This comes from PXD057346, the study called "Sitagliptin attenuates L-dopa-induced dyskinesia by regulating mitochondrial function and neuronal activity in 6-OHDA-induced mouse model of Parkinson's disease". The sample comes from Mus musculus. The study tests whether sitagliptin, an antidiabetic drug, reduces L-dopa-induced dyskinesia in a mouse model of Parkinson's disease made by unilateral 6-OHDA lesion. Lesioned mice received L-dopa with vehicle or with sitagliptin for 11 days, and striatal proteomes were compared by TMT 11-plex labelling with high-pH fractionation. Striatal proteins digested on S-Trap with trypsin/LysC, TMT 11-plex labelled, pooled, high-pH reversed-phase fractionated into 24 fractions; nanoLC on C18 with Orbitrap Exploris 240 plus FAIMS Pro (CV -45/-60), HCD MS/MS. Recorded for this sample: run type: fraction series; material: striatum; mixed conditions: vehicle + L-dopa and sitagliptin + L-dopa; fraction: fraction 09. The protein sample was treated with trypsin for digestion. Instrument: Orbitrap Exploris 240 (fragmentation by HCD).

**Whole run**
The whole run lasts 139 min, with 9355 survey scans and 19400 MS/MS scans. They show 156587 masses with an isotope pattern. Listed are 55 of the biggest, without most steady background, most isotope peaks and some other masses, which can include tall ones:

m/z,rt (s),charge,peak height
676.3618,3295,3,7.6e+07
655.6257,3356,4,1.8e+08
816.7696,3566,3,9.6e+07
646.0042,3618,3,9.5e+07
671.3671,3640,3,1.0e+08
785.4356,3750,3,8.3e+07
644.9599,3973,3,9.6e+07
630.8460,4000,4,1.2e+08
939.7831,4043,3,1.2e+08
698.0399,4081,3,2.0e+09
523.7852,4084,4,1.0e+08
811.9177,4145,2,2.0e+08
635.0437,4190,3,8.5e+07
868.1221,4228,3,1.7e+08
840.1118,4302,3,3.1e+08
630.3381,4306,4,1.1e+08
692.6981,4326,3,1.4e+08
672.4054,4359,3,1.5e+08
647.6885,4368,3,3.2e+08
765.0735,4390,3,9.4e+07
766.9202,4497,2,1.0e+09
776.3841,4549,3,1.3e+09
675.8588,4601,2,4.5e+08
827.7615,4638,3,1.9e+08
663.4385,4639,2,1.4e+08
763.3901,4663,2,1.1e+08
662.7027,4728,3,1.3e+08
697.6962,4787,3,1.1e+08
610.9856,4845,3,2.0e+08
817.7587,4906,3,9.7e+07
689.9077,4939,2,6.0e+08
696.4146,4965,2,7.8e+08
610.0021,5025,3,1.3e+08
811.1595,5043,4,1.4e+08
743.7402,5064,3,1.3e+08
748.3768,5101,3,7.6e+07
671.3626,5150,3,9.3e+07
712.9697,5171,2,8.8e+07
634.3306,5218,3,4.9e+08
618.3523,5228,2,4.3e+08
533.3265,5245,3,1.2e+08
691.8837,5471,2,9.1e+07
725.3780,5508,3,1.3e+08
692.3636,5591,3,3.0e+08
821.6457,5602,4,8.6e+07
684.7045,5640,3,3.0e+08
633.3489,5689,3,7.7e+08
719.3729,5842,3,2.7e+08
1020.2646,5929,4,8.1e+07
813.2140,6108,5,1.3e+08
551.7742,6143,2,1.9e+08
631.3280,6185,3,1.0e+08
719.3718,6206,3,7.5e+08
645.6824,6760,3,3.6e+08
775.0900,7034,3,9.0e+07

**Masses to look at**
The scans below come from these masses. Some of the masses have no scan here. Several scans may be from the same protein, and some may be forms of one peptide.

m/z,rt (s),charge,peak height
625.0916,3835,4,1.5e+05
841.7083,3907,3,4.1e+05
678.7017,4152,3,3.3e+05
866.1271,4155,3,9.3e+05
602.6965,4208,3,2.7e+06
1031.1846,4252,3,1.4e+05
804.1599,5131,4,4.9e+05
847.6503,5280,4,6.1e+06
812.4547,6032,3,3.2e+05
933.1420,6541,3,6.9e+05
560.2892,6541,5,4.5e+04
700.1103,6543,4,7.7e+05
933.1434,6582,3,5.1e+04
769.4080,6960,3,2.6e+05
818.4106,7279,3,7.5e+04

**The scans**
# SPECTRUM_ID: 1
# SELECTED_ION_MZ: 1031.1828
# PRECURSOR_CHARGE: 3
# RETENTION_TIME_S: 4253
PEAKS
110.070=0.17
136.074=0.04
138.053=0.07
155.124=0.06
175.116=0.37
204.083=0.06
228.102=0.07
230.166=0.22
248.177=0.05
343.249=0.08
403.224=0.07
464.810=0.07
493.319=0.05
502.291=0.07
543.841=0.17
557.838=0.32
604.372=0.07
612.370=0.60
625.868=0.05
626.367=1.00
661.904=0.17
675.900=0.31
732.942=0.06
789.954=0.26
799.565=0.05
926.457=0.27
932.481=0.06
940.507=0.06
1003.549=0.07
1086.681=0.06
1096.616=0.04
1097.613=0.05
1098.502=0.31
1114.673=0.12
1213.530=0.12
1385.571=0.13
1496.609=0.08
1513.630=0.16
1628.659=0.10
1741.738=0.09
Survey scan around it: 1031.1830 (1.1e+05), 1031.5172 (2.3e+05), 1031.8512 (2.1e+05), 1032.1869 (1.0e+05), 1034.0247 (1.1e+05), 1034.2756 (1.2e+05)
Assignment: [+229.1629]-LVK[+229.1629]EGEHVIDQGDDGDNFYVIDR
How sure: very high, 99%
Source protein: cAMP-dependent protein kinase type II-beta regulatory subunit (Prkar2b, P31324)
Ion assignments:
175.116  y1
403.224  y3
502.291  y4
926.457  y7
1098.502  y9
1213.530  y10
1385.571  y12
1513.630  y13
1628.659  y14
1741.738  y15
343.249  b1
799.565  b3
464.810  b4²⁺
493.319  b5²⁺
1114.673  b6
557.838  b6²⁺
626.367  b7²⁺
675.900  b8²⁺
789.954  b10²⁺
1496.609  y13-NH3
1086.681  a6
110.070  imm. H
136.074  imm. Y
230.166  whole tag

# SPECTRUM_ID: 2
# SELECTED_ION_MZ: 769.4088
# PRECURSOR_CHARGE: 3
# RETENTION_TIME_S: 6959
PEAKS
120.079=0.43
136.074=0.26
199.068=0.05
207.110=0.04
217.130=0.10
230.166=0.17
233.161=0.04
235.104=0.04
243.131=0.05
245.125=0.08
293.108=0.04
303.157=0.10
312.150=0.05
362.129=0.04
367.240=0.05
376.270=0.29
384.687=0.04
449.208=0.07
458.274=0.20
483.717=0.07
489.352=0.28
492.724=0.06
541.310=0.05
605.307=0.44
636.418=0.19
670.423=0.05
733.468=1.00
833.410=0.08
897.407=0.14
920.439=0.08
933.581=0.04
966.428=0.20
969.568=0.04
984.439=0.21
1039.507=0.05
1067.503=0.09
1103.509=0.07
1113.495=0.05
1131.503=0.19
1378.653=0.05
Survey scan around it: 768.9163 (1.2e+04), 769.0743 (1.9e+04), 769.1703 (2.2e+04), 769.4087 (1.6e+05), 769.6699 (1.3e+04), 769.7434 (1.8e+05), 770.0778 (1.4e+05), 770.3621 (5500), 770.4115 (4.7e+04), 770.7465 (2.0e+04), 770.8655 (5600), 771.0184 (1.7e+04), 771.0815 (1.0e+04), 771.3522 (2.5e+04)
Assignment: [+229.1629]-K[+100.0160]M[+15.9949]YESFIESLPFLK[+229.1629]
How sure: high, 90%
Source protein: cAMP-dependent protein kinase type II-beta regulatory subunit (Prkar2b, P31324)
Ion assignments:
376.270  y1
489.352  y2
636.418  y3
733.468  y4
367.240  y4²⁺
933.581  y6
458.274  b1
605.307  b2
303.157  b2²⁺
384.687  b3²⁺
897.407  b4
449.208  b4²⁺
984.439  b5
492.724  b5²⁺
1131.503  b6
541.310  b2-CH4SO
833.410  b4-CH4SO
920.439  b5-CH4SO
966.428  b5-H2O
483.717  b5-H2O²⁺
1067.503  b6-CH4SO
1113.495  b6-H2O
1103.509  a6
207.110  SF-CO internal
217.130  PF-CO internal
235.104  SF internal
243.131  IE internal
245.125  PF internal
293.108  YE internal
120.079  imm. F
136.074  imm. Y
230.166  whole tag

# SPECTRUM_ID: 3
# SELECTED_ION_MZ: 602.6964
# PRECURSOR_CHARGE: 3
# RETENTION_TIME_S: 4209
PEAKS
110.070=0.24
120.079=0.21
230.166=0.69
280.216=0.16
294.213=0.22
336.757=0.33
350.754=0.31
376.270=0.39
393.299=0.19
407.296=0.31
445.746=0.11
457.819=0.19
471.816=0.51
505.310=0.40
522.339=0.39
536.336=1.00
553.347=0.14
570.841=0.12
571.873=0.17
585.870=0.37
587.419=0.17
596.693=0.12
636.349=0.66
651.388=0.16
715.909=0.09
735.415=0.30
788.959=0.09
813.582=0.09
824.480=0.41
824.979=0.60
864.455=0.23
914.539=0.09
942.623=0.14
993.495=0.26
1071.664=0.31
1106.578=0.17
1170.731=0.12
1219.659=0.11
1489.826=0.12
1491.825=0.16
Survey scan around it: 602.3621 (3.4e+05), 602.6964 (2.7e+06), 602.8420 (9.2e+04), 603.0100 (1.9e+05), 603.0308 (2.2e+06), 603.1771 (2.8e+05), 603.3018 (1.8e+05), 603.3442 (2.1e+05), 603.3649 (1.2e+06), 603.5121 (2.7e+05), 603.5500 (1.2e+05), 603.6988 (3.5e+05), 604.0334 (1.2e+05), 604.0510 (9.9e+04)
Assignment: [+229.1629]-K[+229.1629]ILEEVMEK[+229.1629]
How sure: very high, 99%
Source protein: Endoplasmic reticulum junction formation protein lunapark (Lnpk, Q7TQ95)
Ion assignments:
376.270  y1
505.310  y2
636.349  y3
735.415  y4
864.455  y5
993.495  y6
1106.578  y7
1219.659  y8
587.419  b1
294.213  b1²⁺
350.754  b2²⁺
813.582  b3
407.296  b3²⁺
942.623  b4
471.816  b4²⁺
1071.664  b5
536.336  b5²⁺
1170.731  b6
585.870  b6²⁺
651.388  b7²⁺
715.909  b8²⁺
596.693  precursor-H2O³⁺
230.166  whole tag

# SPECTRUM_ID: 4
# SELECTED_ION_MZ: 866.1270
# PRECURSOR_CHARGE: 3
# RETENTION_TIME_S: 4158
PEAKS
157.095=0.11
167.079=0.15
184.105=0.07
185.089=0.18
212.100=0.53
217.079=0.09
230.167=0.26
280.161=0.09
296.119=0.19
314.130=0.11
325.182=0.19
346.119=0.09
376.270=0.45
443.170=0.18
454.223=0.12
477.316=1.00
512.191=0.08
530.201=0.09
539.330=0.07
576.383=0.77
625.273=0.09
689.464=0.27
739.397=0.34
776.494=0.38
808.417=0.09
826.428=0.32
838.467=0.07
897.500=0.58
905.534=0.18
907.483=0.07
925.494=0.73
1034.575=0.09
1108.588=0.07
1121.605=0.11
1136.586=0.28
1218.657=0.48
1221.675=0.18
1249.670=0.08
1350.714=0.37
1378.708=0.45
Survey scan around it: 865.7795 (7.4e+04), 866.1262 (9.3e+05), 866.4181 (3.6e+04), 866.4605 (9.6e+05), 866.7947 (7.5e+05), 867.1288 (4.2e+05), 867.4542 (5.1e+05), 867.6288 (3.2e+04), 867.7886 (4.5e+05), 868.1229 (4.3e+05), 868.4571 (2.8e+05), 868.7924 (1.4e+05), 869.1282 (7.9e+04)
Assignment: SPVLRADSVPNLEPSEESLVTK[+229.1629]
How sure: very high, 99%
Source protein: Endoplasmic reticulum junction formation protein lunapark (Lnpk, Q7TQ95)
Ion assignments:
376.270  y1
477.316  y2
576.383  y3
689.464  y4
776.494  y5
905.534  y6
1034.575  y7
1121.605  y8
1218.657  y9
185.089  b2
739.397  b7
826.428  b8
925.494  b9
1136.586  b11
1249.670  b12
1378.708  b13
167.079  b2-H2O
808.417  b8-H2O
907.483  b9-H2O
157.095  a2
897.500  a9
1108.588  a11
1221.675  a12
1350.714  a13
184.105  PN-CO internal
212.100  PN internal
217.079  SE internal
296.119  EPS-H2O internal
314.130  EPS internal
325.182  PNL internal
346.119  SEE internal
443.170  EPSE internal
454.223  PNLE internal
530.201  PSEES internal
230.167  whole tag

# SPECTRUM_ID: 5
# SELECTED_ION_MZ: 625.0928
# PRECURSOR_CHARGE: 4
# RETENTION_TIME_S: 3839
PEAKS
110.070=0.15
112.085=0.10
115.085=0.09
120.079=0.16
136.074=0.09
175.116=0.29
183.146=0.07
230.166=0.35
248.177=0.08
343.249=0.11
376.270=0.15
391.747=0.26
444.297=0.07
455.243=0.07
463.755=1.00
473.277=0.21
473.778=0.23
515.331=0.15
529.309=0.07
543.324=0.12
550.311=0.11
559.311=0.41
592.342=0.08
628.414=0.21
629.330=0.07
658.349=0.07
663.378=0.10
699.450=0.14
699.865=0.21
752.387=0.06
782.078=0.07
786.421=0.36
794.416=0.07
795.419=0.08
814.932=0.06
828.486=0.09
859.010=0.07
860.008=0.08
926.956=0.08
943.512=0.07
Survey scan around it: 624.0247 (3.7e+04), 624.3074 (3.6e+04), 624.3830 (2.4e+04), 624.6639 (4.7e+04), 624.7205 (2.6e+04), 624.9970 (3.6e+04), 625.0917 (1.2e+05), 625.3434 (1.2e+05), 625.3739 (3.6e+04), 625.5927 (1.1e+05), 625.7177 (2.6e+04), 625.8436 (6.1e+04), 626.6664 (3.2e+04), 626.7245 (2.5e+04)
Assignment: [+229.1629]-LTALAEDRPLFDGPGRPSVTR
How sure: very high, 99%
Source protein: Pre-mRNA cleavage complex 2 protein Pcf11 (Pcf11, G3X9Z4)
Ion assignments:
175.116  y1
559.311  y5
463.755  y9²⁺
699.865  y13²⁺
343.249  b1
444.297  b2
515.331  b3
628.414  b4
699.450  b5
828.486  b6
943.512  b7
550.311  b8²⁺
786.421  b12²⁺
814.932  b13²⁺
455.243  y9-NH3²⁺
926.956  y17-NH3²⁺
112.085  imm. R-NH3
120.079  imm. F
230.166  whole tag

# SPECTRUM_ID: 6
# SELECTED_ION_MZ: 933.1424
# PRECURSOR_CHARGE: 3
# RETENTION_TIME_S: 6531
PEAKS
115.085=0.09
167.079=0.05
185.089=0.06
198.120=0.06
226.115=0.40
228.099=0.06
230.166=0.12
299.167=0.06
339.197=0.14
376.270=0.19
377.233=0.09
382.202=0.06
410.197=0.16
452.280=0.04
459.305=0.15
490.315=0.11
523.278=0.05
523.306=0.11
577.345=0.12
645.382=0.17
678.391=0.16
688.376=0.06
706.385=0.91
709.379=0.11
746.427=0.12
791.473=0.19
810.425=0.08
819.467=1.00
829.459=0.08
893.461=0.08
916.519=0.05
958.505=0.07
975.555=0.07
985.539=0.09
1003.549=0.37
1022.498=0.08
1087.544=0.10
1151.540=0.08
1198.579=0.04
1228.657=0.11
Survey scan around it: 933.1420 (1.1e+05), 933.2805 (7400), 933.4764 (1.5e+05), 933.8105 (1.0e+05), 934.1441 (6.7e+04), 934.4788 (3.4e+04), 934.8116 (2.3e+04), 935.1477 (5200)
Assignment: [+229.1629]-FLSEIPSPQLLQEEM[+15.9949]TWM[+15.9949]K[+229.1629]
How sure: very high, 99%
Source protein: Ethanolamine kinase 1 (Etnk1, Q9D4V0)
Ion assignments:
376.270  y1
523.306  y2
709.379  y3
810.425  y4
377.233  b1
490.315  b2
577.345  b3
706.385  b4
819.467  b5
916.519  b6
1003.549  b7
1228.657  b9
459.305  y2-CH4SO
645.382  y3-CH4SO
746.427  y4-CH4SO
893.461  y5-CH4SO
1022.498  y6-CH4SO
1151.540  y7-CH4SO
688.376  b4-H2O
985.539  b7-H2O
678.391  a4
791.473  a5
975.555  a7
167.079  PS-H2O internal
185.089  PS internal
198.120  PQ-CO internal
226.115  PQ internal
339.197  PQL internal
410.197  PSPQ internal
452.280  PQLL internal
523.278  PSPQL internal
230.166  whole tag

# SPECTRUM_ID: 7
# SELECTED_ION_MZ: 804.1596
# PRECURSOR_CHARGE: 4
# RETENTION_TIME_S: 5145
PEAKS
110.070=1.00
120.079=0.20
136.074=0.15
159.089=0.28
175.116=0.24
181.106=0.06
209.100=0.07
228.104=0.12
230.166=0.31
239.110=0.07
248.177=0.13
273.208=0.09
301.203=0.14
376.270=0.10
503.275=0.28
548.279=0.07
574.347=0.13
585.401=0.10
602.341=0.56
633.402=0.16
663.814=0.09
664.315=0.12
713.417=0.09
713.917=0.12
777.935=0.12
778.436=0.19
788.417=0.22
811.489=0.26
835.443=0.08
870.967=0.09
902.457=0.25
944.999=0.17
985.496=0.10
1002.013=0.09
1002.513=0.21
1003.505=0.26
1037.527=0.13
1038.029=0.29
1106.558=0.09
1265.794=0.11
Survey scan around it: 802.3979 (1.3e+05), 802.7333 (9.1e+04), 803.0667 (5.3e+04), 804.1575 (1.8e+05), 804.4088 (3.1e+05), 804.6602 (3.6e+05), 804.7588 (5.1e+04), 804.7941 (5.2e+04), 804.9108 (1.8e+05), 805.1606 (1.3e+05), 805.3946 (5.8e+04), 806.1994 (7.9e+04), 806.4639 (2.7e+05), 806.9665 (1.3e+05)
Assignment: [+229.1629]-AW[+15.9949]VWNTHADFADEC[+57.0215]PK[+229.1629]PELLAIR
How sure: high, 90%
Source protein: Ran-specific GTPase-activating protein (Ranbp1, P34022)
Ion assignments:
175.116  y1
585.401  y5
811.489  y7
1265.794  y9
633.402  y9²⁺
713.417  y10²⁺
777.935  y11²⁺
835.443  y12²⁺
870.967  y13²⁺
1002.013  y15²⁺
1037.527  y16²⁺
301.203  b1
503.275  b2
602.341  b3
788.417  b4
902.457  b5
1003.505  b6
663.814  b9²⁺
985.496  b6-H2O
273.208  a1
574.347  a3
181.106  HA-CO internal
209.100  HA internal
239.110  TH internal
110.070  imm. H
120.079  imm. F
159.089  imm. W
230.166  whole tag
664.315  b9²⁺ isotope
713.917  y10²⁺ isotope
778.436  y11²⁺ isotope
1002.513  y15²⁺ isotope
1038.029  y16²⁺ isotope

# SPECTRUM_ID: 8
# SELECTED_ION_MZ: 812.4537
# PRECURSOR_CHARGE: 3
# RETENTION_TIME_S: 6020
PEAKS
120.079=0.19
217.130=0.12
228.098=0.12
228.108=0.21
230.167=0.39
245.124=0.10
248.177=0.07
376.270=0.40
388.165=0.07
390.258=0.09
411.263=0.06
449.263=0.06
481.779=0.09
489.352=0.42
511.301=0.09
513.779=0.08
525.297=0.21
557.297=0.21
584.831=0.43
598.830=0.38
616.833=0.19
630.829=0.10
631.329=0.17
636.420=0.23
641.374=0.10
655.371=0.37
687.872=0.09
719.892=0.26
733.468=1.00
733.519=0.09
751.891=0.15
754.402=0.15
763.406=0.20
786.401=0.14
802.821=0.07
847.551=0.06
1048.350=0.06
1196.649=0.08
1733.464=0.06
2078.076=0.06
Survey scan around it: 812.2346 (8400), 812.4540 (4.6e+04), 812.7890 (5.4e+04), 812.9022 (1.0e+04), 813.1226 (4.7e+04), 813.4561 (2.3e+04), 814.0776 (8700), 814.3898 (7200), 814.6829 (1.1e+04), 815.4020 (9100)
Against scan 2, the neutral mass is about 129.13 Da heavier. Shared peaks include scan 2's y1, y2, y3 and y4. Moved by the same mass, divided by the ion's charge: scan 2's b3²⁺ to 449.263, b4²⁺ to 513.779, b5²⁺ to 557.297.
Assignment: [+229.1629]-K[+229.1629]M[+15.9949]YESFIESLPFLK[+229.1629]
How sure: very high, 99%
Source protein: cAMP-dependent protein kinase type II-beta regulatory subunit (Prkar2b, P31324)
Ion assignments:
376.270  y1
489.352  y2
636.420  y3
733.468  y4
449.263  b3²⁺
513.779  b4²⁺
557.297  b5²⁺
630.829  b6²⁺
751.891  b8²⁺
1196.649  b6-CH4SO
786.401  b9-H2O²⁺
120.079  imm. F
230.167  whole tag

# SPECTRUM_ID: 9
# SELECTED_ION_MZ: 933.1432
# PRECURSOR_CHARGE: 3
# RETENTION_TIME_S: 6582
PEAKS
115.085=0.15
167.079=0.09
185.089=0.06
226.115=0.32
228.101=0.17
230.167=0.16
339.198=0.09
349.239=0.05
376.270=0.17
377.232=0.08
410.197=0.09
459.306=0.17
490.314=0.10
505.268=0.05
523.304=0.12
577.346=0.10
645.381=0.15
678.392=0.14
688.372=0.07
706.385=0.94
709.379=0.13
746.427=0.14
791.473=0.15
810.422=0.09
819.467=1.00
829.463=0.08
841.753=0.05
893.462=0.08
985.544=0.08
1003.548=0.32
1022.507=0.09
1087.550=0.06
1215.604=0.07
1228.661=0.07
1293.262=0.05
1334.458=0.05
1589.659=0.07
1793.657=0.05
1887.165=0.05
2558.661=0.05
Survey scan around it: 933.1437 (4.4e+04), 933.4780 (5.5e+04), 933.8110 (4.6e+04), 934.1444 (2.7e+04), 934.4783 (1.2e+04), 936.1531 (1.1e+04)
Same precursor as scan 6. Recurring here: that scan's b4, b5, b7, b9, y1, y2, y3 and y4.
Assignment: [+229.1629]-FLSEIPSPQLLQEEM[+15.9949]TWM[+15.9949]K[+229.1629]
How sure: very high, 99%
Source protein: Ethanolamine kinase 1 (Etnk1, Q9D4V0)
Ion assignments:
376.270  y1
523.304  y2
709.379  y3
810.422  y4
377.232  b1
490.314  b2
577.346  b3
706.385  b4
819.467  b5
1003.548  b7
1228.661  b9
459.306  y2-CH4SO
645.381  y3-CH4SO
746.427  y4-CH4SO
893.462  y5-CH4SO
1022.507  y6-CH4SO
688.372  b4-H2O
985.544  b7-H2O
349.239  a1
678.392  a4
791.473  a5
167.079  PS-H2O internal
185.089  PS internal
226.115  PQ internal
339.198  PQL internal
410.197  PSPQ internal
230.167  whole tag

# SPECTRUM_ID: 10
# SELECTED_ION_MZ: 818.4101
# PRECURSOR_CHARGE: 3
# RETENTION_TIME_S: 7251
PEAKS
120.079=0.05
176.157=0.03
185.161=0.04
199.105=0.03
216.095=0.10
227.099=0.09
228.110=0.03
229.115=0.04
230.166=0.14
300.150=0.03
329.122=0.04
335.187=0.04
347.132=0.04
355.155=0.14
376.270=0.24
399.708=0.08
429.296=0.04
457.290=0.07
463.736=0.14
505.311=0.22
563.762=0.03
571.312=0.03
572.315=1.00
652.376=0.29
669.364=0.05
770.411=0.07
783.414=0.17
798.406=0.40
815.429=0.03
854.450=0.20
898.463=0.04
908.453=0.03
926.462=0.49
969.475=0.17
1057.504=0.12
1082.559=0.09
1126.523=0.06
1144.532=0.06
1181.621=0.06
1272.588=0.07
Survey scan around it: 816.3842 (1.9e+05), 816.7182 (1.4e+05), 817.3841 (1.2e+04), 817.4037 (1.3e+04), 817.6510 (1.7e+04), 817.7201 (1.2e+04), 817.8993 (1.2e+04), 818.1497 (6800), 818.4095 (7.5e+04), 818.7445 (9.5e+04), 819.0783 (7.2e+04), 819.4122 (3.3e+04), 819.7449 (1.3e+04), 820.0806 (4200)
Assignment: [+229.1629]-NLDPEQMSQVLDAMFEK[+229.1629]
How sure: very high, 99%
Source protein: cAMP-dependent protein kinase type II-beta regulatory subunit (Prkar2b, P31324)
Ion assignments:
376.270  y1
505.311  y2
652.376  y3
783.414  y4
854.450  y5
969.475  y6
1082.559  y7
1181.621  y8
457.290  b2
572.315  b3
669.364  b4
798.406  b5
926.462  b6
1057.504  b7
1144.532  b8
1272.588  b9
908.453  b6-H2O
1126.523  b8-H2O
429.296  a2
770.411  a5
898.463  a6
199.105  PE-CO internal
216.095  SQ internal
227.099  PE internal
229.115  LD internal
300.150  LDA internal
329.122  QMS-H2O internal
347.132  QMS internal
355.155  PEQ internal
120.079  imm. F
230.166  whole tag

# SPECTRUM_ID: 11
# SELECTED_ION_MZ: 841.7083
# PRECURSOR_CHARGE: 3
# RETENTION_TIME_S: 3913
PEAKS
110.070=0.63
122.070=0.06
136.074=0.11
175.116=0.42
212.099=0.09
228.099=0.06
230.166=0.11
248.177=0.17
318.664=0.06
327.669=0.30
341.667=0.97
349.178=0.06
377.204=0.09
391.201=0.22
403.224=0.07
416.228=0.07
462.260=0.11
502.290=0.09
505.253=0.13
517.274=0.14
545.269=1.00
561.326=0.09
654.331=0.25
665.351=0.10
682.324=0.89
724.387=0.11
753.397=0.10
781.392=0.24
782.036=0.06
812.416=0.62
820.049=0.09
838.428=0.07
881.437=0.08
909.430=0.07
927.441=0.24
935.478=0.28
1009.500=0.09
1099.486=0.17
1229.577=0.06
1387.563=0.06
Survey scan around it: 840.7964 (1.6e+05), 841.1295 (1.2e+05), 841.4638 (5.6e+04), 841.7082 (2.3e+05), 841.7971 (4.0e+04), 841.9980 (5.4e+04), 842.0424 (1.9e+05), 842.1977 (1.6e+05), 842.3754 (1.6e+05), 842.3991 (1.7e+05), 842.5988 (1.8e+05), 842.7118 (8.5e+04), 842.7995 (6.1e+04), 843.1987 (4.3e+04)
Against scan 1, this peptide measures about 568.42 Da lighter. The peaks in common include that scan's y1, y3 and y4.
Assignment: [+229.1629]-EGEHVIDQGDDGDN[+0.9840]FYVIDR
How sure: very high, 99%
Source protein: cAMP-dependent protein kinase type II-beta regulatory subunit (Prkar2b, P31324)
Ion assignments:
175.116  y1
403.224  y3
502.290  y4
665.351  y5
812.416  y6
927.441  y7
1099.486  y9
416.228  b2
545.269  b3
682.324  b4
341.667  b4²⁺
781.392  b5
391.201  b5²⁺
1009.500  b7
505.253  b7²⁺
909.430  y7-H2O
517.274  a3
654.331  a4
753.397  a5
110.070  imm. H
136.074  imm. Y
230.166  whole tag

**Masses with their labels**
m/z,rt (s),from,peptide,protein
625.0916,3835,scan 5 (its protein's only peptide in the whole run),[+229.1629]-LTALAEDRPLFDGPGRPSVTR,Pcf11 (rests on one peptide)
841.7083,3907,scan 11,[+229.1629]-EGEHVIDQGDDGDN[+0.9840]FYVIDR,Prkar2b
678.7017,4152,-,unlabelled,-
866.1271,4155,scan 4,SPVLRADSVPNLEPSEESLVTK[+229.1629],Lnpk
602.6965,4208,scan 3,[+229.1629]-K[+229.1629]ILEEVMEK[+229.1629],Lnpk
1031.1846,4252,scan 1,[+229.1629]-LVK[+229.1629]EGEHVIDQGDDGDNFYVIDR,Prkar2b
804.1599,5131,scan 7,[+229.1629]-AW[+15.9949]VWNTHADFADEC[+57.0215]PK[+229.1629]PELLAIR,Ranbp1
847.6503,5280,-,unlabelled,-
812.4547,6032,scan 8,[+229.1629]-K[+229.1629]M[+15.9949]YESFIESLPFLK[+229.1629],Prkar2b
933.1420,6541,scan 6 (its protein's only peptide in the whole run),[+229.1629]-FLSEIPSPQLLQEEM[+15.9949]TWM[+15.9949]K[+229.1629],Etnk1 (rests on one peptide)
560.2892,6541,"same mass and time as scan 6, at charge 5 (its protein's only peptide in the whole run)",[+229.1629]-FLSEIPSPQLLQEEM[+15.9949]TWM[+15.9949]K[+229.1629],Etnk1 (rests on one peptide)
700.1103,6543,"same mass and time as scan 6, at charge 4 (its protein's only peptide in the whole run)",[+229.1629]-FLSEIPSPQLLQEEM[+15.9949]TWM[+15.9949]K[+229.1629],Etnk1 (rests on one peptide)
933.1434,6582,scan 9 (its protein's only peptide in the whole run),[+229.1629]-FLSEIPSPQLLQEEM[+15.9949]TWM[+15.9949]K[+229.1629],Etnk1 (rests on one peptide)
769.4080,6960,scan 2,[+229.1629]-K[+100.0160]M[+15.9949]YESFIESLPFLK[+229.1629],Prkar2b
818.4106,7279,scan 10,[+229.1629]-NLDPEQMSQVLDAMFEK[+229.1629],Prkar2b

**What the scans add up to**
- Scans 1, 2, 8, 10 and 11: 4 peptides of cAMP-dependent protein kinase type II-beta regulatory subunit (Prkar2b, P31324). These scans cover residues 155-194 and 263-276 of its 416 residues.
- Scans 3 and 4: 2 peptides of Endoplasmic reticulum junction formation protein lunapark (Lnpk, Q7TQ95). These scans cover residues 118-126 and 404-425 of its 425 residues.